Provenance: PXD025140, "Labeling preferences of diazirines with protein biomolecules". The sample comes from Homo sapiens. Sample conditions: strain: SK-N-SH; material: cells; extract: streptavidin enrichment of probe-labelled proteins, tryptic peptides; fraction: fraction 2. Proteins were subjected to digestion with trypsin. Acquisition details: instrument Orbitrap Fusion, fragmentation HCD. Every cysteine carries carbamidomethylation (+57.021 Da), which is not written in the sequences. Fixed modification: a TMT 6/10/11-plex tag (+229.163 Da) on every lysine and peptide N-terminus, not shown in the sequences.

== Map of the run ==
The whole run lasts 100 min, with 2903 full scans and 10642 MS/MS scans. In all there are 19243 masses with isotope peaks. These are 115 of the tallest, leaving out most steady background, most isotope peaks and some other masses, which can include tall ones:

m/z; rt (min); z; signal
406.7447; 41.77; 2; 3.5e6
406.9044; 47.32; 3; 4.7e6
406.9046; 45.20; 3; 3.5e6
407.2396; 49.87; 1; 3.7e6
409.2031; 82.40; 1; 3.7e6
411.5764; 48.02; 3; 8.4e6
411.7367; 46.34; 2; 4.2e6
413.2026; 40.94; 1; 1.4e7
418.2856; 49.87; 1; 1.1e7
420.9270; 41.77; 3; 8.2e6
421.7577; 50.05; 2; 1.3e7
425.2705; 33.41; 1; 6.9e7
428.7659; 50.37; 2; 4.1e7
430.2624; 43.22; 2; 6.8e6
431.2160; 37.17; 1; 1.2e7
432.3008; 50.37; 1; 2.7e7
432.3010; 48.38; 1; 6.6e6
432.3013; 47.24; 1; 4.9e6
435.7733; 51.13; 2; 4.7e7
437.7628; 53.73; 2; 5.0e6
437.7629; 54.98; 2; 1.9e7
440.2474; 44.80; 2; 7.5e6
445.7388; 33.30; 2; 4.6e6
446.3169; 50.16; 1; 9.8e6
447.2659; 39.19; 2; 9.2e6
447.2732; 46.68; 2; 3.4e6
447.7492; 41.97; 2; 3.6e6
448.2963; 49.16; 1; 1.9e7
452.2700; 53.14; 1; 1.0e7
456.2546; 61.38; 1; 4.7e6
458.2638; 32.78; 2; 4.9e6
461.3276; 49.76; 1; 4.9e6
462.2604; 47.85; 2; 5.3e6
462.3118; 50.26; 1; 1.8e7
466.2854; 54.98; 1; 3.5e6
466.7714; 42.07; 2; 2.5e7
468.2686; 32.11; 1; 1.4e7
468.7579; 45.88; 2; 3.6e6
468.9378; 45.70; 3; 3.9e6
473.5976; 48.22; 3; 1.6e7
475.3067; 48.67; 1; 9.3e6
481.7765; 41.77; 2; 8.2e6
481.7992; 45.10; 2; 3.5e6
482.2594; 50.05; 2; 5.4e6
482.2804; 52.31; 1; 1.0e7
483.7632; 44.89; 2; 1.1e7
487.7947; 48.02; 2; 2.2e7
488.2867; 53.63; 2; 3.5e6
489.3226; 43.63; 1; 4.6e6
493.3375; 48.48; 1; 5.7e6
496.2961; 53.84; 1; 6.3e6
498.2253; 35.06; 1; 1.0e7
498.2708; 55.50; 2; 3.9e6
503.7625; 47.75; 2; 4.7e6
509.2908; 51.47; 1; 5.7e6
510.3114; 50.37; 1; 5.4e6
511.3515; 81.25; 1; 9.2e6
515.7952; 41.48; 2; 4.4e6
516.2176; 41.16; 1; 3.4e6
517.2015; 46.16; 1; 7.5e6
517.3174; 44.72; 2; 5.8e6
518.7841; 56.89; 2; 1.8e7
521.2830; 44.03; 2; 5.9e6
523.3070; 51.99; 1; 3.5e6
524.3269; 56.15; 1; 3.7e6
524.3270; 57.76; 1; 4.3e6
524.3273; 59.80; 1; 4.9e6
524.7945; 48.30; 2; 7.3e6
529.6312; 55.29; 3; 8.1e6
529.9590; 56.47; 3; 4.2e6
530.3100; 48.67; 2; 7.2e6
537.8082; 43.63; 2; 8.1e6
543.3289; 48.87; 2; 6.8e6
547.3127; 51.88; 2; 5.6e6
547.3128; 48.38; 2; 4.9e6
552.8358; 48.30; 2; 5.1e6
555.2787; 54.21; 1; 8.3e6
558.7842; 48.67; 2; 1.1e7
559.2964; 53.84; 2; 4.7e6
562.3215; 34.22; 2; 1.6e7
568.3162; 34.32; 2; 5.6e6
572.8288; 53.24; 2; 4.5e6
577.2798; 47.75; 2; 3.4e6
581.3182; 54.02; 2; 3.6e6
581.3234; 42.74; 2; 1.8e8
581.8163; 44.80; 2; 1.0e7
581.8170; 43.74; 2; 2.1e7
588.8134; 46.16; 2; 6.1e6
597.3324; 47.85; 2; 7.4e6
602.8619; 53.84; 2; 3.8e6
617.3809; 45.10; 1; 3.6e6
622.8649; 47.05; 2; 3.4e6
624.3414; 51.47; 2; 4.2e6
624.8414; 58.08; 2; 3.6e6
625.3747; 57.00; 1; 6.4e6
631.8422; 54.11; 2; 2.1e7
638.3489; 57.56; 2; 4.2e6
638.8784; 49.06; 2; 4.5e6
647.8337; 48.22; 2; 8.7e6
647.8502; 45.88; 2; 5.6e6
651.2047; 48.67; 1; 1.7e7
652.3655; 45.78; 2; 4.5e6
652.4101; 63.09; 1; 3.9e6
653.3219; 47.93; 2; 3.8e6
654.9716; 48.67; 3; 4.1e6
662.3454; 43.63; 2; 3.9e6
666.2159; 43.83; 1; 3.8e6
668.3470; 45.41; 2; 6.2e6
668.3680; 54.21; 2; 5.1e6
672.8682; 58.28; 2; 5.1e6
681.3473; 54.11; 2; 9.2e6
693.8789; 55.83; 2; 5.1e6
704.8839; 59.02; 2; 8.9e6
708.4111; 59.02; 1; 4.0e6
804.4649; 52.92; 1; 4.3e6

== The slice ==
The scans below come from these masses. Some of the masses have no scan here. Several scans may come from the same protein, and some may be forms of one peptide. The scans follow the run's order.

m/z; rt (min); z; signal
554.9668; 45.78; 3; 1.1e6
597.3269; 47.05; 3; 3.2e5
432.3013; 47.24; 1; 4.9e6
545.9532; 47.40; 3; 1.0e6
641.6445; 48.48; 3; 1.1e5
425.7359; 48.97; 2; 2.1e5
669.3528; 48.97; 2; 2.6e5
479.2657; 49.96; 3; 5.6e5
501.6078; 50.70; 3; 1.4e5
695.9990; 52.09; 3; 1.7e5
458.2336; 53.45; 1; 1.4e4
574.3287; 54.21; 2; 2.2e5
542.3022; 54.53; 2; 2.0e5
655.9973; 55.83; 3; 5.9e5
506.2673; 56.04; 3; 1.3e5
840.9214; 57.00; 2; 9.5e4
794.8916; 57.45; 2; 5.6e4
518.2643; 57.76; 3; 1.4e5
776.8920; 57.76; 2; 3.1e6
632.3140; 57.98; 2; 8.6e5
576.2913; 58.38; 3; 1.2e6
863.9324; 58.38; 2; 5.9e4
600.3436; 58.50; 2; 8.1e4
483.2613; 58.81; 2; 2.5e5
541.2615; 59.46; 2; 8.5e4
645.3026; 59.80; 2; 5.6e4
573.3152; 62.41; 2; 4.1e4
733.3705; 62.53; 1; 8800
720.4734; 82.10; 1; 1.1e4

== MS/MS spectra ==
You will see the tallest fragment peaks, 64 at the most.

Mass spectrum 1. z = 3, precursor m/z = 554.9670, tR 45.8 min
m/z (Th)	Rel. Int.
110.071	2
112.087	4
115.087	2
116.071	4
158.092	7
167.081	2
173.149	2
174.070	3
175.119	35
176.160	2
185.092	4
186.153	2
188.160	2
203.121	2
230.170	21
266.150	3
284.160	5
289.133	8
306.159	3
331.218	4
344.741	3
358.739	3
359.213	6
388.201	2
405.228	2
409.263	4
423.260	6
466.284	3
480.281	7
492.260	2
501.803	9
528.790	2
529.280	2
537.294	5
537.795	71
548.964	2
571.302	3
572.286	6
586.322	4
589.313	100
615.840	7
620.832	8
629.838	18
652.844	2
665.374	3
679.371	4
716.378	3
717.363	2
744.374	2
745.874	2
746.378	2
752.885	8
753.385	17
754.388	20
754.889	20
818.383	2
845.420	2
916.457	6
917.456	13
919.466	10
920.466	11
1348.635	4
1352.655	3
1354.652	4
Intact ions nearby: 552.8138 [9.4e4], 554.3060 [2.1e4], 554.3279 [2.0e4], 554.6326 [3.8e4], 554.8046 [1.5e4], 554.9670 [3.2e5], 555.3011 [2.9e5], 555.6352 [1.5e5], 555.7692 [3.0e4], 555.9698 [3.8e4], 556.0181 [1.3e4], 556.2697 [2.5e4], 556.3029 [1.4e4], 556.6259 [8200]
Matched peaks:
* 175.119 = y1
* 306.159 = y2
* 405.228 = y3
* 492.260 = y4
* 589.313 = y5
* 818.383 = y7
* 652.844 = y9(2+)
* 359.213 = b1
* 358.739 = b2(2+)
* 423.260 = b3(2+)
* 480.281 = b4(2+)
* 537.795 = b5(2+)
* 586.322 = b6(2+)
* 629.838 = b7(2+)
* 679.371 = b8(2+)
* 158.092 = y1-NH3
* 289.133 = y2-NH3
* 388.201 = y3-NH3
* 571.302 = y5-H2O
* 572.286 = y5-NH3
* 528.790 = b5-H2O(2+)
* 529.280 = b5-NH3(2+)
* 620.832 = b7-H2O(2+)
* 331.218 = a1
* 548.964 = precursor-H2O(3+)
* 167.081 = internal-PS-H2O
* 185.092 = internal-PS
* 266.150 = internal-PSV-H2O
* 284.160 = internal-PSV
* 716.378 = internal-KEND
* 112.087 = Imm-R-NH3
* 230.170 = intact tag
Best match: EKENDPSVMR
Conf.: confident
Source protein: Acetyl-CoA carboxylase 1 (ACACA, Q13085)

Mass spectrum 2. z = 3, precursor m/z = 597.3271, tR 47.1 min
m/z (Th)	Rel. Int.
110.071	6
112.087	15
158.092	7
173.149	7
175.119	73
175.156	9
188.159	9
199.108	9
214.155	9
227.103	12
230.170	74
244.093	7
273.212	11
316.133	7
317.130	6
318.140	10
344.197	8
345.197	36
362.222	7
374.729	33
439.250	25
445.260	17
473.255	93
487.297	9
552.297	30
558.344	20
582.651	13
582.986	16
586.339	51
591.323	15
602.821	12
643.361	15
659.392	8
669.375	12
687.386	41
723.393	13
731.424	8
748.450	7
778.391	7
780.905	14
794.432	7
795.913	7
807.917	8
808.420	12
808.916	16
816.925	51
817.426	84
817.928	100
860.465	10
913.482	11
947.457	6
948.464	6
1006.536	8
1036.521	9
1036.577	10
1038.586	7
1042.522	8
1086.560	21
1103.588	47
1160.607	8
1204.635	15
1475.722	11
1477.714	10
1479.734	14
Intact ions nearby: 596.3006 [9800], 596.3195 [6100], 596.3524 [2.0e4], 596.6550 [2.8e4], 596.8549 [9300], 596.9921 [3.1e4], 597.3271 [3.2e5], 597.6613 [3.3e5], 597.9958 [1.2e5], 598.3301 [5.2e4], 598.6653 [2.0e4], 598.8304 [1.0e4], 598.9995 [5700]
Matched peaks:
* 175.119 = y1
* 748.450 = y4
* 374.729 = y4(2+)
* 439.250 = y5(2+)
* 1006.536 = y6
* 1103.588 = y7
* 552.297 = y7(2+)
* 1204.635 = y8
* 602.821 = y8(2+)
* 723.393 = y10(2+)
* 345.197 = b1
* 473.255 = b2
* 586.339 = b3
* 687.386 = b4
* 913.482 = b6
* 1042.522 = b7
* 158.092 = y1-NH3
* 731.424 = y4-NH3
* 860.465 = y5-NH3
* 1086.560 = y7-NH3
* 669.375 = b4-H2O
* 445.260 = a2
* 558.344 = a3
* 659.392 = a4
* 591.323 = precursor-H2O(3+)
* 199.108 = internal-TP
* 227.103 = internal-PE
* 112.087 = Imm-R-NH3
* 230.170 = intact tag
Best match: DQLTPEESKER
Conf.: confident
Source protein: Calumenin (CALU, O43852)

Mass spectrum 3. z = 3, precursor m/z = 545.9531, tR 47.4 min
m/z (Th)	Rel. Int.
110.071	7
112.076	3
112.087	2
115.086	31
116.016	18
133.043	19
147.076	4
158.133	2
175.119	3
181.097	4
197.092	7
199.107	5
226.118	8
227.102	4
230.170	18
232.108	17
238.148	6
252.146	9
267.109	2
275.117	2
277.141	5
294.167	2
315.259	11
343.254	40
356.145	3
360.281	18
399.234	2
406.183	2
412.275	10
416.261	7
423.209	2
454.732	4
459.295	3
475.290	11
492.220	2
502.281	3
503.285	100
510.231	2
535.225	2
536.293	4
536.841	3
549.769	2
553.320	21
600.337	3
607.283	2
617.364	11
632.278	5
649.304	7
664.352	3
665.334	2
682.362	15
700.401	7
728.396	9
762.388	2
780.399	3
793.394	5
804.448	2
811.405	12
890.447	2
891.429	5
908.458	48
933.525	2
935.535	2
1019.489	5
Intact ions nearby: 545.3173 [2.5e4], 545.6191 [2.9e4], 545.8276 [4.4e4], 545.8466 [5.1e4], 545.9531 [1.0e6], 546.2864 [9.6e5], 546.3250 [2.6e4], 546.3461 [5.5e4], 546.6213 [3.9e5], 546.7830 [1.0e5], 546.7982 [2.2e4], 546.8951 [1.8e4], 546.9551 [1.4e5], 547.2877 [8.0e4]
Matched peaks:
* 147.076 = y1
* 416.261 = y3
* 553.320 = y4
* 682.362 = y5
* 811.405 = y6
* 908.458 = y7
* 454.732 = y7(2+)
* 343.254 = b1
* 503.285 = b2
* 600.337 = b3
* 728.396 = b4
* 399.234 = y3-NH3
* 536.293 = y4-NH3
* 664.352 = y5-H2O
* 665.334 = y5-NH3
* 793.394 = y6-H2O
* 890.447 = y7-H2O
* 891.429 = y7-NH3
* 1019.489 = y8-NH3
* 315.259 = a1
* 475.290 = a2
* 700.401 = a4
* 199.107 = internal-PE-CO
* 226.118 = internal-PQ
* 227.102 = internal-PE
* 267.109 = internal-EH
* 294.167 = internal-HR
* 356.145 = internal-PEE
* 423.209 = internal-EHR
* 649.304 = internal-PEEHR
* 762.388 = internal-PEEHRI
* 110.071 = Imm-H
* 112.087 = Imm-R-NH3
* 133.043 = Imm-C(cam)
* 230.170 = intact tag
Best match: ICPQPEEHRIQ
Conf.: confident
Source protein: Alpha-2-macroglobulin (A2M, Q7SIH1, Bos taurus), a common contaminant

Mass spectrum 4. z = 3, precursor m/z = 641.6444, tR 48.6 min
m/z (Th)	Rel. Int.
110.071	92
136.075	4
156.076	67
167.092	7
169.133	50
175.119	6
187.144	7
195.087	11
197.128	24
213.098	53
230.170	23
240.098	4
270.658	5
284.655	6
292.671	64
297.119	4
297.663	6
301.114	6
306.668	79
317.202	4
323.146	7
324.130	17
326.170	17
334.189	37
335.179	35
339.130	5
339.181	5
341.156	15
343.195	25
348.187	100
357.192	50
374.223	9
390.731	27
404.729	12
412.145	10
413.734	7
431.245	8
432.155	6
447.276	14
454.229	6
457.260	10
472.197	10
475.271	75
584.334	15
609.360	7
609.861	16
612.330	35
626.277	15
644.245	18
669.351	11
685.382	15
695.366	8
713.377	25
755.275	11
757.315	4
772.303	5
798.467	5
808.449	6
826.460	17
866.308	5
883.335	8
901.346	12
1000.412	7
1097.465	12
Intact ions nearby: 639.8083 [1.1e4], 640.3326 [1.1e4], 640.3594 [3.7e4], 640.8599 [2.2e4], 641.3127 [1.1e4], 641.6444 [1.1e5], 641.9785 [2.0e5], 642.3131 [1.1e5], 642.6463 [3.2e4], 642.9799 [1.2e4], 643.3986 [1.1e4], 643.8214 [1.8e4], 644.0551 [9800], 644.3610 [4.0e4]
Matched peaks:
* 156.076 = y1
* 213.098 = y2
* 341.156 = y3
* 472.197 = y4
* 644.245 = y6
* 772.303 = y7
* 901.346 = y8
* 1000.412 = y9
* 1097.465 = y10
* 317.202 = b1
* 374.223 = b2
* 475.271 = b3
* 612.330 = b4
* 306.668 = b4(2+)
* 713.377 = b5
* 357.192 = b5(2+)
* 826.460 = b6
* 413.734 = b6(2+)
* 195.087 = y2-H2O
* 323.146 = y3-H2O
* 324.130 = y3-NH3
* 755.275 = y7-NH3
* 883.335 = y8-H2O
* 457.260 = b3-H2O
* 297.663 = b4-H2O(2+)
* 695.366 = b5-H2O
* 348.187 = b5-H2O(2+)
* 808.449 = b6-H2O
* 404.729 = b6-H2O(2+)
* 447.276 = a3
* 584.334 = a4
* 685.382 = a5
* 798.467 = a6
* 169.133 = internal-PV-CO
* 197.128 = internal-PV
* 301.114 = internal-QGD
* 326.170 = internal-PVE
* 432.155 = internal-QGDM
* 454.229 = internal-PVEQ
* 626.277 = internal-PVEQGD
* 110.071 = Imm-H
* 230.170 = intact tag
Best match: SGTHTLPVEQGDMQGH
Conf.: confident
Source protein: Alpha-2-macroglobulin (A2M, Q7SIH1, Bos taurus), a common contaminant

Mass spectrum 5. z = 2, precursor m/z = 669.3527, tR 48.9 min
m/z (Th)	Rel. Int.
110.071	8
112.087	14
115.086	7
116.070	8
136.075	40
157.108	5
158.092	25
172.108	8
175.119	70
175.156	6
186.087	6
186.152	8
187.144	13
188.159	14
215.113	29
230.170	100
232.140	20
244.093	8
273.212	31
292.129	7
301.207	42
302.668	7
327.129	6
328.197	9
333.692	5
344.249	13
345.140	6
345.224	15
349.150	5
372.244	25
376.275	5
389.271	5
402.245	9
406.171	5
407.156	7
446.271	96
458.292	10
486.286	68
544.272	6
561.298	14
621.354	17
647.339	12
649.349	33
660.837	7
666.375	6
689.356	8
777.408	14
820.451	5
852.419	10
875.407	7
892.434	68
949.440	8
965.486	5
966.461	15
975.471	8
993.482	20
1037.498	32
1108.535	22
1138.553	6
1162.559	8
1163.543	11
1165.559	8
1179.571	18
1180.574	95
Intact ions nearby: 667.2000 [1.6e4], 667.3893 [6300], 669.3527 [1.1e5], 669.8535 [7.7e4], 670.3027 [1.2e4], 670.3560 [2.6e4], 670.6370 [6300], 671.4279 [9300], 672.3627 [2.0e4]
Matched peaks:
* 175.119 = y1
* 232.140 = y2
* 345.224 = y3
* 446.271 = y4
* 561.298 = y5
* 689.356 = y6
* 852.419 = y7
* 966.461 = y8
* 1037.498 = y9
* 301.207 = b1
* 372.244 = b2
* 486.286 = b3
* 649.349 = b4
* 777.408 = b5
* 892.434 = b6
* 993.482 = b7
* 157.108 = y1-H2O
* 158.092 = y1-NH3
* 215.113 = y2-NH3
* 328.197 = y3-NH3
* 544.272 = y5-NH3
* 949.440 = y8-NH3
* 875.407 = b6-NH3
* 975.471 = b7-H2O
* 273.212 = a1
* 344.249 = a2
* 458.292 = a3
* 621.354 = a4
* 965.486 = a7
* 660.837 = precursor-NH3(2+)
* 186.087 = internal-AN
* 244.093 = internal-QD
* 292.129 = internal-YQ
* 327.129 = internal-QDT-H2O
* 345.140 = internal-QDT
* 349.150 = internal-ANY
* 406.171 = internal-NYQ
* 407.156 = internal-YQD
* 112.087 = Imm-R-NH3
* 136.075 = Imm-Y
* 230.170 = intact tag
Best match: AANYQDTIGR
Conf.: confident
Source protein: Vimentin (VIM, P08670)

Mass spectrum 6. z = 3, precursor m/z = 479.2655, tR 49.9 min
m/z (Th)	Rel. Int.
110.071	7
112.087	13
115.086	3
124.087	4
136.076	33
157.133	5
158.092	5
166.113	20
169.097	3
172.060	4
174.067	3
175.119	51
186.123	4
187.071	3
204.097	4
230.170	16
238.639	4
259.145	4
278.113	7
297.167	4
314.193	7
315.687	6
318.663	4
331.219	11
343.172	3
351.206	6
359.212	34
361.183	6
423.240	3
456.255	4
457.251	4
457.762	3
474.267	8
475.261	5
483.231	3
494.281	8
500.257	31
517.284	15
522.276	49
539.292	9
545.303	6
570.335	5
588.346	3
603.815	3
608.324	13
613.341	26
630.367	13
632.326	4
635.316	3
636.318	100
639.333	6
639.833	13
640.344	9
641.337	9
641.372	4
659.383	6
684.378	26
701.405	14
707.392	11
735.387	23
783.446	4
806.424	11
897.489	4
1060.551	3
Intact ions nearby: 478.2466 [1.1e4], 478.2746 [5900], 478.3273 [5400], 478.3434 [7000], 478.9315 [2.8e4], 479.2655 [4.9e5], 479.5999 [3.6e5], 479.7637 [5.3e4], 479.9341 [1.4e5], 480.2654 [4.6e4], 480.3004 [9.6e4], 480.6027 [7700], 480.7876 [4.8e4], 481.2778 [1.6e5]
Matched peaks:
* 457.762 = y5(2+)
* 539.292 = y6(2+)
* 359.212 = b1
* 522.276 = b2
* 897.489 = y5-NH3
* 331.219 = a1
* 494.281 = a2
* 136.076 = Imm-Y
* 230.170 = intact tag
Best match: EYDYLFK
Conf.: leaning
Alternative assignments: EITGWDEK - doubtful
Source protein: Ras-related protein Rab-1A (RAB1A, P62820) (or a close relative), if the peptide is right

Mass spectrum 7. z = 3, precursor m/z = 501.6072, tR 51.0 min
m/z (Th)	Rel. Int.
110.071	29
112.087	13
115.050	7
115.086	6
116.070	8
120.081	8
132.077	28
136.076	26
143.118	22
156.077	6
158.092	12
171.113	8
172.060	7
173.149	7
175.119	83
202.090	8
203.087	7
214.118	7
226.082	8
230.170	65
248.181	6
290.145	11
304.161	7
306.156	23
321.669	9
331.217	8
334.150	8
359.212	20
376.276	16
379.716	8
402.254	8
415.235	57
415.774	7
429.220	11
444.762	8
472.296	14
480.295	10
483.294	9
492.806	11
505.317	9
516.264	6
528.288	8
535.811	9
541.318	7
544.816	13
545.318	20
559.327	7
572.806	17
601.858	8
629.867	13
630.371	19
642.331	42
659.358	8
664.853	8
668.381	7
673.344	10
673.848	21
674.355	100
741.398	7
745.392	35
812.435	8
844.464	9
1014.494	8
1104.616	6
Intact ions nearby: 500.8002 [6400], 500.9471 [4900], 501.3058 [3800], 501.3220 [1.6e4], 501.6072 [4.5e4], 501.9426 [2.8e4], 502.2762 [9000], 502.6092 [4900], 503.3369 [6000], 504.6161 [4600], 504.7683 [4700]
Matched peaks:
* 175.119 = y1
* 290.145 = y2
* 545.318 = y4
* 659.358 = y5
* 379.716 = y6(2+)
* 415.235 = y7(2+)
* 516.264 = y9(2+)
* 572.806 = y10(2+)
* 359.212 = b1
* 472.296 = b2
* 559.327 = b3
* 674.355 = b4
* 745.392 = b5
* 844.464 = b6
* 664.853 = b10(2+)
* 158.092 = y1-NH3
* 429.220 = y3-NH3
* 528.288 = y4-NH3
* 642.331 = y5-NH3
* 321.669 = y5-NH3(2+)
* 741.398 = y6-NH3
* 812.435 = y7-NH3
* 1014.494 = y9-NH3
* 541.318 = b3-H2O
* 331.217 = a1
* 143.118 = internal-AV-CO
* 171.113 = internal-AV
* 214.118 = internal-VN
* 112.087 = Imm-R-NH3
* 230.170 = intact tag
Best match: ELSDAVNVRDR
Conf.: confident
Source protein: Tax1-binding protein 1 (TAX1BP1, Q86VP1)

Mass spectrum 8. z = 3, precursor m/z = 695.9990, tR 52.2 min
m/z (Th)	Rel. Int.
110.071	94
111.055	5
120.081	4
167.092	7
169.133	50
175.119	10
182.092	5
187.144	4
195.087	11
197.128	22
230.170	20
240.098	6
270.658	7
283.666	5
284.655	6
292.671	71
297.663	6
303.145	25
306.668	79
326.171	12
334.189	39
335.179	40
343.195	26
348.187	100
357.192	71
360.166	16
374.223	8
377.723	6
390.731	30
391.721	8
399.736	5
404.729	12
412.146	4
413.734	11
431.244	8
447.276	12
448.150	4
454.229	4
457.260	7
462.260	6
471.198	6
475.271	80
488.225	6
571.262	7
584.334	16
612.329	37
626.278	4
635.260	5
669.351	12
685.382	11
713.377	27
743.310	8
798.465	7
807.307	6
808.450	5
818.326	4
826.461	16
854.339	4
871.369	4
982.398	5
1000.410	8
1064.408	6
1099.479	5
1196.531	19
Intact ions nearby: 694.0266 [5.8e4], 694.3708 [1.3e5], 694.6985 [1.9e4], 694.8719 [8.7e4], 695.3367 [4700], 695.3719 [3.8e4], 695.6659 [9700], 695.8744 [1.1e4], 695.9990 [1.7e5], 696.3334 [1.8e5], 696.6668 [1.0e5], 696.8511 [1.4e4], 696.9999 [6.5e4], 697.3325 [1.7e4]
Relative to scan 4, the neutral mass is about 163.06 Da heavier. The peaks in common include scan 4's b2, b3, b4, b4(2+), b5, b5(2+), b6 and b6(2+). Shifted by that mass: scan 4's y4 to 635.260 (y5 here), y6 to 807.307 (y7 here), y8 to 1064.408 (y9 here).
Matched peaks:
* 303.145 = y2
* 360.166 = y3
* 488.225 = y4
* 635.260 = y5
* 807.307 = y7
* 1064.408 = y9
* 374.223 = b2
* 475.271 = b3
* 612.329 = b4
* 306.668 = b4(2+)
* 713.377 = b5
* 357.192 = b5(2+)
* 826.461 = b6
* 413.734 = b6(2+)
* 462.260 = b7(2+)
* 471.198 = y4-NH3
* 571.262 = y5-CH4SO
* 743.310 = y7-CH4SO
* 871.369 = y8-CH4SO
* 1000.410 = y9-CH4SO
* 1099.479 = y10-CH4SO
* 1196.531 = y11-CH4SO
* 457.260 = b3-H2O
* 297.663 = b4-H2O(2+)
* 348.187 = b5-H2O(2+)
* 808.450 = b6-H2O
* 404.729 = b6-H2O(2+)
* 447.276 = a3
* 584.334 = a4
* 685.382 = a5
* 798.465 = a6
* 167.092 = internal-GH-CO
* 169.133 = internal-PV-CO
* 195.087 = internal-GH
* 197.128 = internal-PV
* 326.171 = internal-PVE
* 448.150 = internal-QGDM(ox)
* 454.229 = internal-PVEQ
* 626.278 = internal-PVEQGD
* 110.071 = Imm-H
* 120.081 = Imm-F
* 230.170 = intact tag
Best match: SGTHTLPVEQGDM(ox)QGHF
Conf.: confident
Source protein: Alpha-2-macroglobulin (A2M, Q7SIH1, Bos taurus), a common contaminant

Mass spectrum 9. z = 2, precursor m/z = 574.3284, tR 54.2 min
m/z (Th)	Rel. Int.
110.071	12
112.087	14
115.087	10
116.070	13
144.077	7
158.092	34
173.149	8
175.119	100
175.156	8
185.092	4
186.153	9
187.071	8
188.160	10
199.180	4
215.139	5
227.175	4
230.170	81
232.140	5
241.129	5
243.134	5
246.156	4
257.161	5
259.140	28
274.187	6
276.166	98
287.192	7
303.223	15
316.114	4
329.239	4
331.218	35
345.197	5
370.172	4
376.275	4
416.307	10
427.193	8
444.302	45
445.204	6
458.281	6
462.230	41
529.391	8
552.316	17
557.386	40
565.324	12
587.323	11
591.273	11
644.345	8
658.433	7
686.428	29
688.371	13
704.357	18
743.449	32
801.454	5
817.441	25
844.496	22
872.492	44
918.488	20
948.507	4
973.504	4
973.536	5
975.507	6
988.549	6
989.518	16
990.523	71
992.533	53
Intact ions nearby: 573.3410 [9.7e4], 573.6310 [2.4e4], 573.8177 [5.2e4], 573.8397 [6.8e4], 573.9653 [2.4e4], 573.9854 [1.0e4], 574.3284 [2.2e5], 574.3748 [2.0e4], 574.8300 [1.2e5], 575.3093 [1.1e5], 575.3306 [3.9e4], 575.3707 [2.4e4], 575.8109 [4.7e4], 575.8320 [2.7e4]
Matched peaks:
* 175.119 = y1
* 276.166 = y2
* 462.230 = y4
* 591.273 = y5
* 704.357 = y6
* 817.441 = y7
* 331.218 = b1
* 444.302 = b2
* 557.386 = b3
* 686.428 = b4
* 743.449 = b5
* 872.492 = b6
* 973.536 = b7
* 158.092 = y1-NH3
* 259.140 = y2-NH3
* 445.204 = y4-NH3
* 303.223 = a1
* 416.307 = a2
* 529.391 = a3
* 658.433 = a4
* 844.496 = a6
* 565.324 = precursor-H2O(2+)
* 187.071 = internal-EG
* 199.180 = internal-LL-CO
* 215.139 = internal-LE-CO
* 227.175 = internal-LL
* 243.134 = internal-LE
* 316.114 = internal-EGE
* 112.087 = Imm-R-NH3
* 230.170 = intact tag
Best match: TLLEGETR
Conf.: confident
Source protein: Plastin-3 (PLS3, P13797)

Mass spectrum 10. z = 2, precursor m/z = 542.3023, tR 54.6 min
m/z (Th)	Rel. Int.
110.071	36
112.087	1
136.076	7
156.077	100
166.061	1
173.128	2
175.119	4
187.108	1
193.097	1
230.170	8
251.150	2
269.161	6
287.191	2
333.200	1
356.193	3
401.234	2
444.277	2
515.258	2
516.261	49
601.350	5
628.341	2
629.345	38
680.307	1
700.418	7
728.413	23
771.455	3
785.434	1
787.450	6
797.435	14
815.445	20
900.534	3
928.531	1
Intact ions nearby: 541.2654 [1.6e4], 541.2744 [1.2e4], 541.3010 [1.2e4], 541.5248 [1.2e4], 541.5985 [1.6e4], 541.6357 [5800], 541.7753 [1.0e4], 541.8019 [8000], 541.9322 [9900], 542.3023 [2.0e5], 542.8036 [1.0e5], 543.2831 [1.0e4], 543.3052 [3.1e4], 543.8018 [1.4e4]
Matched peaks:
* 156.077 = y1
* 269.161 = y2
* 356.193 = y3
* 287.191 = b1
* 401.234 = b3
* 516.261 = b4
* 629.345 = b5
* 728.413 = b6
* 815.445 = b7
* 928.531 = b8
* 251.150 = y2-H2O
* 601.350 = a5
* 700.418 = a6
* 787.450 = a7
* 900.534 = a8
* 187.108 = internal-VS
* 110.071 = Imm-H
* 230.170 = intact tag
Best match: GGGDLVSIH
Conf.: confident
Source protein: C-type mannose receptor 2 (MRC2, Q9UBG0)

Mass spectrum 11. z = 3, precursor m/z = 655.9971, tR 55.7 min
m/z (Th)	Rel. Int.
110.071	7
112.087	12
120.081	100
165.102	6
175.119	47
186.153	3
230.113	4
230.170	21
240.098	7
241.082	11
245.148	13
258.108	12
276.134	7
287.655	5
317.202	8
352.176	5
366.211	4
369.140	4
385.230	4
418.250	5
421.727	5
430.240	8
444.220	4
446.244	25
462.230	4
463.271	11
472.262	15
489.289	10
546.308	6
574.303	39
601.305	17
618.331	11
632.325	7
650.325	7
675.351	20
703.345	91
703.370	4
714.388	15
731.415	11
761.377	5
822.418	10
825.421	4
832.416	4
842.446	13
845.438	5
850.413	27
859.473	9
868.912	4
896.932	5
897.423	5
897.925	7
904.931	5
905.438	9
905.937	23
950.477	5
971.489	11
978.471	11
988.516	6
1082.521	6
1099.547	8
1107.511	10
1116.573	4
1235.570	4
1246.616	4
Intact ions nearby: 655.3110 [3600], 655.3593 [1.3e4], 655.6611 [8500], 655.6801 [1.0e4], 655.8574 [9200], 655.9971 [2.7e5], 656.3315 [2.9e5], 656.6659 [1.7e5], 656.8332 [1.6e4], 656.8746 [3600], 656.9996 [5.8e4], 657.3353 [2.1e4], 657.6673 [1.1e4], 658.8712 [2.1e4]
Matched peaks:
* 175.119 = y1
* 489.289 = y4
* 245.148 = y4(2+)
* 618.331 = y5
* 731.415 = y6
* 366.211 = y6(2+)
* 859.473 = y7
* 430.240 = y7(2+)
* 988.516 = y8
* 1116.573 = y9
* 632.325 = y10(2+)
* 317.202 = b1
* 446.244 = b2
* 574.303 = b3
* 703.345 = b4
* 850.413 = b5
* 978.471 = b6
* 1107.511 = b7
* 1235.570 = b8
* 385.230 = y3-NH3
* 472.262 = y4-NH3
* 601.305 = y5-NH3
* 714.388 = y6-NH3
* 842.446 = y7-NH3
* 421.727 = y7-NH3(2+)
* 971.489 = y8-NH3
* 1099.547 = y9-NH3
* 1246.616 = y10-NH3
* 418.250 = a2
* 546.308 = a3
* 675.351 = a4
* 822.418 = a5
* 950.477 = a6
* 650.325 = precursor-NH3(3+)
* 230.113 = internal-EQ-CO
* 240.098 = internal-EQ-H2O
* 258.108 = internal-EQ
* 276.134 = internal-FQ
* 444.220 = internal-ESAR
* 112.087 = Imm-R-NH3
* 120.081 = Imm-F
* 230.170 = intact tag
Best match: SEQEFQEQLESARR
Conf.: confident
Source protein: Methylcrotonoyl-CoA carboxylase subunit alpha, mitochondrial (MCCC1, Q96RQ3)

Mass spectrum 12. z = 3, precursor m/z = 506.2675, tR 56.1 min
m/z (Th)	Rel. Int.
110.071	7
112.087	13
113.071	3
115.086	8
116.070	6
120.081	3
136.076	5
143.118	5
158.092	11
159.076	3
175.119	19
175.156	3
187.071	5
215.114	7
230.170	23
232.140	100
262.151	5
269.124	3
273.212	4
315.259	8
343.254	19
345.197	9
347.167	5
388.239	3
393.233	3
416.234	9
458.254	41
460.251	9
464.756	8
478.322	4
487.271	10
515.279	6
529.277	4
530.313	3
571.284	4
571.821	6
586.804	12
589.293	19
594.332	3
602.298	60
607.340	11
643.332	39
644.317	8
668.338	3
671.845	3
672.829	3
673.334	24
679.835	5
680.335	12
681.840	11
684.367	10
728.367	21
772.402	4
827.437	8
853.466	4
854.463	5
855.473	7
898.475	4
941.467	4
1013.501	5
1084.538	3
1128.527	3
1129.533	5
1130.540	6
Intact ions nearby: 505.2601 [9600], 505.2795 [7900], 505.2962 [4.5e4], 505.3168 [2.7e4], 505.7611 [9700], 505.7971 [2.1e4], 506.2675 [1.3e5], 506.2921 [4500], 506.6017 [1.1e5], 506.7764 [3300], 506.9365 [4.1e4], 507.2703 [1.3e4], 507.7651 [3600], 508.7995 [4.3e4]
Matched peaks:
* 175.119 = y1
* 232.140 = y2
* 347.167 = y3
* 460.251 = y4
* 589.293 = y5
* 458.254 = y8(2+)
* 586.804 = y11(2+)
* 345.197 = b1
* 416.234 = b2
* 487.271 = b3
* 602.298 = b4
* 673.334 = b5
* 772.402 = b6
* 464.756 = b7(2+)
* 529.277 = b8(2+)
* 643.332 = b10(2+)
* 671.845 = b11(2+)
* 158.092 = y1-NH3
* 215.114 = y2-NH3
* 571.284 = y5-H2O
* 728.367 = y6-NH3
* 827.437 = y7-NH3
* 898.475 = y8-NH3
* 1013.501 = y9-NH3
* 1084.538 = y10-NH3
* 388.239 = a2
* 159.076 = internal-AD-CO
* 187.071 = internal-AD
* 112.087 = Imm-R-NH3
* 230.170 = intact tag
Best match: DAADAVRELDGR
Conf.: confident
Source protein: Serine/arginine-rich splicing factor 3 (SRSF3, P84103)

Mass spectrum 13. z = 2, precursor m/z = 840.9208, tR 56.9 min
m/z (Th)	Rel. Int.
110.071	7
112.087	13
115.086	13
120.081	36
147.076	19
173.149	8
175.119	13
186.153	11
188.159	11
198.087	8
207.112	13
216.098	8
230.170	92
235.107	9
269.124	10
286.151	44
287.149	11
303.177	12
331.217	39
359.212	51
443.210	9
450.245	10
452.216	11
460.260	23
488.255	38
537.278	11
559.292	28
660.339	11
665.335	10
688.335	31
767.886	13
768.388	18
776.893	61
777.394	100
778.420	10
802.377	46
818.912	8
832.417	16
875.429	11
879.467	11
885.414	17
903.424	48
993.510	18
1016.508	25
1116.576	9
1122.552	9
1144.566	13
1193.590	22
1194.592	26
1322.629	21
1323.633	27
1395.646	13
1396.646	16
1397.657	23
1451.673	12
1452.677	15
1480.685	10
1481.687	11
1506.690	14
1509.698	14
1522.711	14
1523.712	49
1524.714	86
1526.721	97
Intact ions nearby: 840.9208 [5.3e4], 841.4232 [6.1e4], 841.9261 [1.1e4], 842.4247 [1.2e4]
Matched peaks:
* 147.076 = y1
* 303.177 = y2
* 450.245 = y3
* 537.278 = y4
* 665.335 = y5
* 778.420 = y6
* 879.467 = y7
* 993.510 = y8
* 1122.552 = y9
* 1193.590 = y10
* 1322.629 = y11
* 359.212 = b1
* 488.255 = b2
* 559.292 = b3
* 688.335 = b4
* 802.377 = b5
* 903.424 = b6
* 1016.508 = b7
* 1144.566 = b8
* 767.886 = b11(2+)
* 286.151 = y2-NH3
* 885.414 = b6-H2O
* 331.217 = a1
* 460.260 = a2
* 660.339 = a4
* 875.429 = a6
* 1116.576 = a8
* 832.417 = precursor-NH3(2+)
* 198.087 = internal-NT-H2O
* 207.112 = internal-SF-CO
* 216.098 = internal-NT
* 235.107 = internal-SF
* 112.087 = Imm-R-NH3
* 120.081 = Imm-F
* 230.170 = intact tag
* 287.149 = y2-NH3+i
* 768.388 = b11(2+)+i
* 1194.592 = y10+i
* 1323.633 = y11+i
Best match: EEAENTLQSFRQ
Conf.: confident
Source protein: Vimentin (VIM, P08670)

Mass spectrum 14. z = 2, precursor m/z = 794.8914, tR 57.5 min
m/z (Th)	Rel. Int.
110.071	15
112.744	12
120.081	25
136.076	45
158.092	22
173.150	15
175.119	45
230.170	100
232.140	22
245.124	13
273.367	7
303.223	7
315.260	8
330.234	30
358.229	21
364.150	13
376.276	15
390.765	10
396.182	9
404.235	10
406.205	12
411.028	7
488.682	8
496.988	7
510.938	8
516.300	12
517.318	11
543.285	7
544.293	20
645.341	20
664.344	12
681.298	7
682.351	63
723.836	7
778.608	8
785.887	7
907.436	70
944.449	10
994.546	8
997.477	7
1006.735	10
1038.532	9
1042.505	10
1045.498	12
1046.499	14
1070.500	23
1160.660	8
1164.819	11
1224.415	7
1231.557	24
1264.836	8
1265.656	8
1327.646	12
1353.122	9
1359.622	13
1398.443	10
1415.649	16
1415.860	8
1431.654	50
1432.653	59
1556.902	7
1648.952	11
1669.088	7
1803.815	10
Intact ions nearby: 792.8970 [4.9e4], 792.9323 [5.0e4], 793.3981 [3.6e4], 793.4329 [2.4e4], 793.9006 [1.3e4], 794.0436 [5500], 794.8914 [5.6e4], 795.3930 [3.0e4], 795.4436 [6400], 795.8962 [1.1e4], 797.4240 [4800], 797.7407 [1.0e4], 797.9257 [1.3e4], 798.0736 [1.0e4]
Matched peaks:
* 175.119 = y1
* 406.205 = y4
* 682.351 = y6
* 944.449 = y8
* 1045.498 = y9
* 1231.557 = y11
* 358.229 = b1
* 544.293 = b3
* 645.341 = b4
* 907.436 = b6
* 1070.500 = b7
* 1327.646 = b10
* 158.092 = y1-NH3
* 245.124 = y2-NH3
* 664.344 = y6-H2O
* 330.234 = a1
* 516.300 = a3
* 1042.505 = a7
* 785.887 = precursor-H2O(2+)
* 364.150 = internal-TFD
* 120.081 = Imm-F
* 136.076 = Imm-Y
* 230.170 = intact tag
* 1046.499 = y9+i
Best match: QGETFDYIGSSR
Conf.: confident
Source protein: Nicastrin (NCSTN, Q92542)

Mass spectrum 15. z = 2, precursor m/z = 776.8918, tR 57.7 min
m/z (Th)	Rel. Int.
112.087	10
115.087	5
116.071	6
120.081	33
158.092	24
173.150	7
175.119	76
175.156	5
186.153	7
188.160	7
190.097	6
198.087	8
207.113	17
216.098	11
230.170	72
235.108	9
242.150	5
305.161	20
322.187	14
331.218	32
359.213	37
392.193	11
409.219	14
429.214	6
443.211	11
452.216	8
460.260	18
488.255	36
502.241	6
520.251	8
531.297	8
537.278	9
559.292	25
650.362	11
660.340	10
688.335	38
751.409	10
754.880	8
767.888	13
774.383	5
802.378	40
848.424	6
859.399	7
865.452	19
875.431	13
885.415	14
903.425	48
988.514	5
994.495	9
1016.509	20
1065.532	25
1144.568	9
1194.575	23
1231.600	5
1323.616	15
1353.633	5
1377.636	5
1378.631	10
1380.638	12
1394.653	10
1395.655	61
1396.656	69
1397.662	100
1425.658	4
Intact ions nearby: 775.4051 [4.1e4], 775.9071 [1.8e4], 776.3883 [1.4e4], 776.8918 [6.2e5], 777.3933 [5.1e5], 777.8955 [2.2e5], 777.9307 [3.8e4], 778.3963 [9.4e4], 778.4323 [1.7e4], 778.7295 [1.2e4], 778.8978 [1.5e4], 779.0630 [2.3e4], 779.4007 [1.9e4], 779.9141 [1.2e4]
Against scan 13, this peptide measures about 128.06 Da lighter. Recurring here: that scan's b1, b2, b3, b4, b5, b6, b7 and b8. Moved by the same mass: scan 13's y2 to 175.119 (y1 here), y3 to 322.187 (y2 here), y4 to 409.219 (y3 here), y5 to 537.278 (y4 here), y6 to 650.362 (y5 here).
Matched peaks:
* 175.119 = y1
* 322.187 = y2
* 409.219 = y3
* 537.278 = y4
* 650.362 = y5
* 751.409 = y6
* 865.452 = y7
* 994.495 = y8
* 1065.532 = y9
* 1194.575 = y10
* 359.213 = b1
* 488.255 = b2
* 559.292 = b3
* 688.335 = b4
* 802.378 = b5
* 903.425 = b6
* 1016.509 = b7
* 1144.568 = b8
* 1231.600 = b9
* 158.092 = y1-NH3
* 305.161 = y2-NH3
* 392.193 = y3-NH3
* 520.251 = y4-NH3
* 848.424 = y7-NH3
* 885.415 = b6-H2O
* 331.218 = a1
* 460.260 = a2
* 531.297 = a3
* 660.340 = a4
* 774.383 = a5
* 875.431 = a6
* 988.514 = a7
* 767.888 = precursor-H2O(2+)
* 198.087 = internal-NT-H2O
* 207.113 = internal-SF-CO
* 216.098 = internal-NT
* 235.108 = internal-SF
* 242.150 = internal-LQ
* 112.087 = Imm-R-NH3
* 120.081 = Imm-F
* 230.170 = intact tag
Best match: EEAENTLQSFR
Conf.: confident
Source protein: Vimentin (VIM, P08670)

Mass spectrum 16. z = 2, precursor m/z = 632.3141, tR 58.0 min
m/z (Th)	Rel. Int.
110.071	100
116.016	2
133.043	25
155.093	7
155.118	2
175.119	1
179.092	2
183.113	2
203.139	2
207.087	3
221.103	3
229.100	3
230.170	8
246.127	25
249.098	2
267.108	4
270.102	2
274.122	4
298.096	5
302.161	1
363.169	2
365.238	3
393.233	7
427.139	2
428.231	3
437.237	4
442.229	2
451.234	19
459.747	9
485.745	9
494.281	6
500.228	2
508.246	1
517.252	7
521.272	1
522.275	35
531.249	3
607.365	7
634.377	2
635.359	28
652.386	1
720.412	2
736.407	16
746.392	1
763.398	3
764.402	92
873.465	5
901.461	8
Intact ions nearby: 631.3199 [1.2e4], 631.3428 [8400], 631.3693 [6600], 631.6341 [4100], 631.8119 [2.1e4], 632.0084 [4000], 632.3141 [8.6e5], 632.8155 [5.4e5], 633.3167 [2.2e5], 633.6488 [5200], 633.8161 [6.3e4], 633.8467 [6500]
Matched peaks:
* 203.139 = y2
* 363.169 = y3
* 500.228 = y4
* 393.233 = b1
* 522.275 = b2
* 635.359 = b3
* 764.402 = b4
* 901.461 = b5
* 451.234 = b5(2+)
* 531.249 = b6(2+)
* 746.392 = b4-H2O
* 442.229 = b5-H2O(2+)
* 365.238 = a1
* 494.281 = a2
* 607.365 = a3
* 736.407 = a4
* 873.465 = a5
* 246.127 = internal-CL-CO
* 249.098 = internal-EH-H2O
* 267.108 = internal-EH
* 270.102 = internal-HC-CO
* 274.122 = internal-CL
* 298.096 = internal-HC
* 427.139 = internal-EHC
* 110.071 = Imm-H
* 133.043 = Imm-C(cam)
* 230.170 = intact tag
Best match: YEIEHCLA
Conf.: confident
Source protein: Alpha-2-macroglobulin (A2M, Q7SIH1, Bos taurus), a common contaminant

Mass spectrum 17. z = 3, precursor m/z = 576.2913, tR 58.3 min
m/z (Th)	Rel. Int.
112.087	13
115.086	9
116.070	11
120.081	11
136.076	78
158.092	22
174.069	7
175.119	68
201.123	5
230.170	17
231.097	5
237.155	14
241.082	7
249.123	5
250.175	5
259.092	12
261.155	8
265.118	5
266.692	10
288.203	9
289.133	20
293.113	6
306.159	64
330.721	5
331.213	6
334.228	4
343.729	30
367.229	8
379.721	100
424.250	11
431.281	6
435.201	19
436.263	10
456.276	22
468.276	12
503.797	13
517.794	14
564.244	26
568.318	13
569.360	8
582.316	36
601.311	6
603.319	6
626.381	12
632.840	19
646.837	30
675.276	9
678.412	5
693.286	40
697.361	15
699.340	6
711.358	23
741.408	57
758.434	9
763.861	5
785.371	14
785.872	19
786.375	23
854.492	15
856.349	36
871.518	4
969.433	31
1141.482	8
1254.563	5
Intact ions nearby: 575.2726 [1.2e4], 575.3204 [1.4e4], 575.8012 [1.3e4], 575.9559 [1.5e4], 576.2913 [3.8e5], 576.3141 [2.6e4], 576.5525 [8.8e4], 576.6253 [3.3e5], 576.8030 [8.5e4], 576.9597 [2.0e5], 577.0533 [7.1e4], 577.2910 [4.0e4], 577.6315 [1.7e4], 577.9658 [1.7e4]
Matched peaks:
* 175.119 = y1
* 306.159 = y2
* 435.201 = y3
* 564.244 = y4
* 693.286 = y5
* 856.349 = y6
* 969.433 = y7
* 1141.482 = y9
* 1254.563 = y10
* 237.155 = b2(2+)
* 758.434 = b5
* 379.721 = b5(2+)
* 871.518 = b6
* 436.263 = b6(2+)
* 517.794 = b7(2+)
* 582.316 = b8(2+)
* 646.837 = b9(2+)
* 711.358 = b10(2+)
* 158.092 = y1-NH3
* 289.133 = y2-NH3
* 675.276 = y5-H2O
* 456.276 = b2-NH3
* 569.360 = b3-NH3
* 626.381 = b4-NH3
* 741.408 = b5-NH3
* 854.492 = b6-NH3
* 231.097 = internal-EE-CO
* 241.082 = internal-EE-H2O
* 259.092 = internal-EE
* 265.118 = internal-YE-CO
* 293.113 = internal-YE
* 112.087 = Imm-R-NH3
* 136.076 = Imm-Y
* 230.170 = intact tag
Best match: SRLGDLYEEEMR
Conf.: confident
Source protein: Vimentin (VIM, P08670)

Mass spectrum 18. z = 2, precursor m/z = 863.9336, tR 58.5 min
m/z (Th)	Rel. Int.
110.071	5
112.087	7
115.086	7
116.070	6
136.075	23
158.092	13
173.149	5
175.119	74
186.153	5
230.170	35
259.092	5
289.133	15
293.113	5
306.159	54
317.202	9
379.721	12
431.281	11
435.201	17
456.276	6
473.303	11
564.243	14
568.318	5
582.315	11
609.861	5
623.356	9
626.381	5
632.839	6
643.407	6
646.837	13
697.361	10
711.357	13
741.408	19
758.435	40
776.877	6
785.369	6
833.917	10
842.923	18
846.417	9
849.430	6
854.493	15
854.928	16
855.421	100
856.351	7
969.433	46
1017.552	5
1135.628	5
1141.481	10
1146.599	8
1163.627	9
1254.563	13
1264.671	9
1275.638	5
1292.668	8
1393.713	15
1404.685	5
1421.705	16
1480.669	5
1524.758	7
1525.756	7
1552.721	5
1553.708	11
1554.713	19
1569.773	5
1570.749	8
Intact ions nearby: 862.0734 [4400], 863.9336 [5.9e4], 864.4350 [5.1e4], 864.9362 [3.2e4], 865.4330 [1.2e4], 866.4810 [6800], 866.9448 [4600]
The same neutral mass as scan 17, in a different charge state and at about the same time. Recurring here: scan 17's y1, y2, y3, y4, y6, y7, y9 and y10.
Matched peaks:
* 175.119 = y1
* 306.159 = y2
* 435.201 = y3
* 564.243 = y4
* 856.351 = y6
* 969.433 = y7
* 1141.481 = y9
* 1254.563 = y10
* 317.202 = b1
* 473.303 = b2
* 643.407 = b4
* 758.435 = b5
* 1163.627 = b8
* 582.315 = b8(2+)
* 1292.668 = b9
* 646.837 = b9(2+)
* 1421.705 = b10
* 711.357 = b10(2+)
* 776.877 = b11(2+)
* 158.092 = y1-NH3
* 289.133 = y2-NH3
* 456.276 = b2-NH3
* 626.381 = b4-NH3
* 741.408 = b5-NH3
* 854.493 = b6-NH3
* 1017.552 = b7-NH3
* 1146.599 = b8-NH3
* 1275.638 = b9-NH3
* 1404.685 = b10-NH3
* 1135.628 = a8
* 1264.671 = a9
* 1393.713 = a10
* 854.928 = precursor-H2O(2+)
* 855.421 = precursor-NH3(2+)
* 259.092 = internal-EE
* 293.113 = internal-YE
* 112.087 = Imm-R-NH3
* 136.075 = Imm-Y
* 230.170 = intact tag
Best match: SRLGDLYEEEMR
Conf.: confident
Source protein: Vimentin (VIM, P08670)

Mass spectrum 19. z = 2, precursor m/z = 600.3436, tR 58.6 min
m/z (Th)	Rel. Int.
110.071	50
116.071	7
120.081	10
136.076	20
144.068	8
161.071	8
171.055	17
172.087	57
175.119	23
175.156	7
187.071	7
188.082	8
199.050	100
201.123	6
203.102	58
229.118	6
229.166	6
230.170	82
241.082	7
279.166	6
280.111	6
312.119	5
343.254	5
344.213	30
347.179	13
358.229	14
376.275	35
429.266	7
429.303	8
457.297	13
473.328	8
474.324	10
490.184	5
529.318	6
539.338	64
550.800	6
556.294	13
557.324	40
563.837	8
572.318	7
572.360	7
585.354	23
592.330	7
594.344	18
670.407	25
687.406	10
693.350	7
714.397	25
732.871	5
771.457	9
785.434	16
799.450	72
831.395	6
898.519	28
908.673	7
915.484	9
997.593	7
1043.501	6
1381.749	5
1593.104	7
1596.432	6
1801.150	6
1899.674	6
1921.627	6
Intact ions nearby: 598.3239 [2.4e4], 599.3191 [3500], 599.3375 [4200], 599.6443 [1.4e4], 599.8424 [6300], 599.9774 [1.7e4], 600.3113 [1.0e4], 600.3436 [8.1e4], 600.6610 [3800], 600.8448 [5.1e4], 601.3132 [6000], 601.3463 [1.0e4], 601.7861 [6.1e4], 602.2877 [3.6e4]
Matched peaks:
* 203.102 = y2
* 358.229 = b1
* 429.266 = b2
* 557.324 = b3
* 670.407 = b4
* 799.450 = b5
* 898.519 = b6
* 997.593 = b7
* 771.457 = a5
* 230.170 = intact tag
Best match: QAQIEVVPS
Conf.: confident
Source protein: Large ribosomal subunit protein uL11 (RPL12, P30050)

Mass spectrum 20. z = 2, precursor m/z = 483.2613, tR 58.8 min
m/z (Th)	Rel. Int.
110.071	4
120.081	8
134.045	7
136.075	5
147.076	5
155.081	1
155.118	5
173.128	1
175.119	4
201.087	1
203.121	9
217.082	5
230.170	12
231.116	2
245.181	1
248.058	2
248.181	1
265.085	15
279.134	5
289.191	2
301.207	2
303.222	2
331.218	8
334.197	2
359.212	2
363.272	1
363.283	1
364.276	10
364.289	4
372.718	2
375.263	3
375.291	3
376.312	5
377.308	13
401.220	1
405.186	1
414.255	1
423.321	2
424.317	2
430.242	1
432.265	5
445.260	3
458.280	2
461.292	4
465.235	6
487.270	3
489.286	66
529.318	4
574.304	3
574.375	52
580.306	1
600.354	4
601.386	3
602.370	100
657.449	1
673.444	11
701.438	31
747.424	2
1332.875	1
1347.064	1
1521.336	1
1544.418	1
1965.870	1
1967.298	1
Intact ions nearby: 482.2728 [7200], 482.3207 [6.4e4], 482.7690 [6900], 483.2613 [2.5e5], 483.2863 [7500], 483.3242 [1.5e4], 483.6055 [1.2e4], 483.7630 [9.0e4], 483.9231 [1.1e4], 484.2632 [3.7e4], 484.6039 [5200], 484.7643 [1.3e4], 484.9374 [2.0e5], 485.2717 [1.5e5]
Matched peaks:
* 134.045 = y1
* 265.085 = y2
* 331.218 = b1
* 432.265 = b2
* 489.286 = b3
* 602.370 = b4
* 701.438 = b5
* 414.255 = b2-H2O
* 303.222 = a1
* 461.292 = a3
* 574.375 = a4
* 673.444 = a5
* 203.121 = internal-VM-CO
* 231.116 = internal-VM
* 401.220 = internal-GIVM
* 230.170 = intact tag
Best match: TTGIVMD
Conf.: confident
Source protein: Actin, cytoplasmic 1 (ACTB, P60709) (or a close relative)

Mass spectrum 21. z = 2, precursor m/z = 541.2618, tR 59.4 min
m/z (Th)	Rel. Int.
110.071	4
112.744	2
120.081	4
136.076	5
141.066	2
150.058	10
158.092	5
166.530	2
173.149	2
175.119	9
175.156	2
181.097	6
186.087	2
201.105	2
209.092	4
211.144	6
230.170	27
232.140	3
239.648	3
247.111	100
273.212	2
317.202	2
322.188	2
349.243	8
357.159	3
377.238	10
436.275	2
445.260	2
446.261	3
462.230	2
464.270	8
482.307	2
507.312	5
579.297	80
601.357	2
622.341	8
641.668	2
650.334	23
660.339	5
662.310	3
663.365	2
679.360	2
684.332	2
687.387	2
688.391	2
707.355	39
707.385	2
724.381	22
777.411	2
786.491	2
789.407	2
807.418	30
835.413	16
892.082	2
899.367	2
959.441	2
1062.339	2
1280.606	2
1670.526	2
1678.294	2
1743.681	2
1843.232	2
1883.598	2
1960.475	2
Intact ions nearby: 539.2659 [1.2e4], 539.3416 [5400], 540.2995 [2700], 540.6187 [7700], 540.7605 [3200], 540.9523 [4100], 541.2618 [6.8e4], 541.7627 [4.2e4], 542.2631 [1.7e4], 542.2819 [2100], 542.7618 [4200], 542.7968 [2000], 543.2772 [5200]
Matched peaks:
* 150.058 = y1
* 247.111 = y2
* 377.238 = b1
* 464.270 = b2
* 579.297 = b3
* 650.334 = b4
* 707.355 = b5
* 835.413 = b6
* 357.159 = y3-H2O
* 446.261 = b2-H2O
* 349.243 = a1
* 436.275 = a2
* 622.341 = a4
* 679.360 = a5
* 807.418 = a6
* 158.092 = internal-GQ-CO
* 186.087 = internal-GQ
* 120.081 = Imm-F
* 230.170 = intact tag
Best match: FSDAGQPM
Conf.: confident
Source protein: Nucleosome assembly protein 1-like 1 (NAP1L1, P55209)

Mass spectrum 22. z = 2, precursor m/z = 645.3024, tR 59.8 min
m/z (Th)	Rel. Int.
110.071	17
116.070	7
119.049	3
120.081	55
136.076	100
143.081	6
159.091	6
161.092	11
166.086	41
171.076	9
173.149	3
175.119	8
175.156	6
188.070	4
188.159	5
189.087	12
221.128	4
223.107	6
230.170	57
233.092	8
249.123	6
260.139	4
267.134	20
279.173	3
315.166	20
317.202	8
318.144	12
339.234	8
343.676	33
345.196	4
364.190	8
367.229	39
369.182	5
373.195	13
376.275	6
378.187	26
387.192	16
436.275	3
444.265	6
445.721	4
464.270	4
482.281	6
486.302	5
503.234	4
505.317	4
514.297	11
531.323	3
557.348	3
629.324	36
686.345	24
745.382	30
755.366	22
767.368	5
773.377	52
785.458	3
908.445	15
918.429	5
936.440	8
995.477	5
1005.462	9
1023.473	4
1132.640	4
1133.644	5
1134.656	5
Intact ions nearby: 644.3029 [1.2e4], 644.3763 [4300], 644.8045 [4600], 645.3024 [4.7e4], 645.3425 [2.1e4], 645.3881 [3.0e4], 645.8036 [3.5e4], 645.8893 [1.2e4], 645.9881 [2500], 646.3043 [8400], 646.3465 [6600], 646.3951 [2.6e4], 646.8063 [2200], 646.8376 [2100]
Matched peaks:
* 166.086 = y1
* 267.134 = y2
* 367.229 = b1
* 514.297 = b2
* 629.324 = b3
* 686.345 = b4
* 343.676 = b4(2+)
* 773.377 = b5
* 387.192 = b5(2+)
* 936.440 = b6
* 1023.473 = b7
* 249.123 = y2-H2O
* 755.366 = b5-H2O
* 378.187 = b5-H2O(2+)
* 918.429 = b6-H2O
* 1005.462 = b7-H2O
* 503.234 = b7-H2O(2+)
* 339.234 = a1
* 486.302 = a2
* 745.382 = a5
* 908.445 = a6
* 995.477 = a7
* 161.092 = internal-ST-CO
* 171.076 = internal-ST-H2O
* 189.087 = internal-ST
* 110.071 = Imm-H
* 120.081 = Imm-F
* 136.076 = Imm-Y
* 230.170 = intact tag
Best match: HFDGSYSTF
Conf.: confident
Source protein: Alpha-2-macroglobulin (A2M, Q7SIH1, Bos taurus), a common contaminant

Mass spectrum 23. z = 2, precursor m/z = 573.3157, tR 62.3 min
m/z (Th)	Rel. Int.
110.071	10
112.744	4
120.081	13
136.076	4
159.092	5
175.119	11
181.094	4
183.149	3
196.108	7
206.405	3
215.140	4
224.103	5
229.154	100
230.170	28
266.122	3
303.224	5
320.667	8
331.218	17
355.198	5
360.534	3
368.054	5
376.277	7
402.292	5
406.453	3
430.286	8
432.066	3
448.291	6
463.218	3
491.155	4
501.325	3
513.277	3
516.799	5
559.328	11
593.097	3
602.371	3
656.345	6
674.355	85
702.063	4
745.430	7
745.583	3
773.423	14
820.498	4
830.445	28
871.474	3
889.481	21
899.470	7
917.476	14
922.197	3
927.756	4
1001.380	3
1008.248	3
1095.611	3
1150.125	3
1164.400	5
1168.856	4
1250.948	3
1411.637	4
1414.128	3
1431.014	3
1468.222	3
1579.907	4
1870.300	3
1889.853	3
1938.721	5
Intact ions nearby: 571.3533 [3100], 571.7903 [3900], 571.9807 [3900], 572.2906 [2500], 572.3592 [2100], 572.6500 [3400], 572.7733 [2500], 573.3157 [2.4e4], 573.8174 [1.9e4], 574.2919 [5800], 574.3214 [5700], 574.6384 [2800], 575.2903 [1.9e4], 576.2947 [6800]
Matched peaks:
* 229.154 = y2
* 331.218 = b1
* 430.286 = b2
* 559.328 = b3
* 674.355 = b4
* 773.423 = b5
* 830.445 = b6
* 917.476 = b7
* 355.198 = y4-H2O
* 656.345 = b4-H2O
* 899.470 = b7-H2O
* 303.224 = a1
* 402.292 = a2
* 745.430 = a5
* 889.481 = a7
* 230.170 = intact tag
Best match: TVEDVGSPL
Conf.: confident
Source protein: Integrin alpha-3 (ITGA3, P26006)

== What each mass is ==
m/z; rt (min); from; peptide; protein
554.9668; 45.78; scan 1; EKENDPSVMR; ACACA
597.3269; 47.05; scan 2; DQLTPEESKER; CALU
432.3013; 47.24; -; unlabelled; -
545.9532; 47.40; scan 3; ICPQPEEHRIQ; A2M of Bos taurus, a contaminant
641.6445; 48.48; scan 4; SGTHTLPVEQGDMQGH; A2M of Bos taurus, a contaminant
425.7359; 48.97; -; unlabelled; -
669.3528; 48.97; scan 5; AANYQDTIGR; VIM
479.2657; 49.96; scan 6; EYDYLFK (uncertain); RAB1A (or a close relative), if the peptide is right
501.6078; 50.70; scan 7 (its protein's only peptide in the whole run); ELSDAVNVRDR; TAX1BP1 (rests on one peptide)
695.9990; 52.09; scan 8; SGTHTLPVEQGDM(ox)QGHF; A2M of Bos taurus, a contaminant
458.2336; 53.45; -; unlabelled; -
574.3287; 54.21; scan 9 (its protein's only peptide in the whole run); TLLEGETR; PLS3 (rests on one peptide)
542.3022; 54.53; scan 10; GGGDLVSIH; MRC2
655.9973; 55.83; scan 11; SEQEFQEQLESARR; MCCC1
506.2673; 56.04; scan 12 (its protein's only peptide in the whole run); DAADAVRELDGR; SRSF3 (rests on one peptide)
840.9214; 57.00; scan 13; EEAENTLQSFRQ; VIM
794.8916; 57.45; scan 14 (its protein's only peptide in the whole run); QGETFDYIGSSR; NCSTN (rests on one peptide)
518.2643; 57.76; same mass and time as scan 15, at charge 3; EEAENTLQSFR; VIM
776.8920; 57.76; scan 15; EEAENTLQSFR; VIM
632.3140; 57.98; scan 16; YEIEHCLA; A2M of Bos taurus, a contaminant
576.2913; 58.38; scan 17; SRLGDLYEEEMR; VIM
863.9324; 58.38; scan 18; SRLGDLYEEEMR; VIM
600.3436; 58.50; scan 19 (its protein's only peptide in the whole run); QAQIEVVPS; RPL12 (rests on one peptide)
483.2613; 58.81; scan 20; TTGIVMD; ACTB (or a close relative)
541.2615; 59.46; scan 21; FSDAGQPM; NAP1L1
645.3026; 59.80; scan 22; HFDGSYSTF; A2M of Bos taurus, a contaminant
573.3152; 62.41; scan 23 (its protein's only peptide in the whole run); TVEDVGSPL; ITGA3 (rests on one peptide)
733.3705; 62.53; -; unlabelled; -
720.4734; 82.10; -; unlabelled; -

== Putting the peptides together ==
- Scans 3, 4, 8, 16 and 22: 5 peptides of Alpha-2-macroglobulin (A2M, Q7SIH1, Bos taurus), a common contaminant. These scans cover residues 508-524, 558-565, 690-700 and 1057-1065 of its 1510 residues.
- Scans 5, 13, 15, 17 and 18: 4 peptides of Vimentin (VIM, P08670). These scans cover residues 144-155, 197-208 and 355-364 of its 466 residues.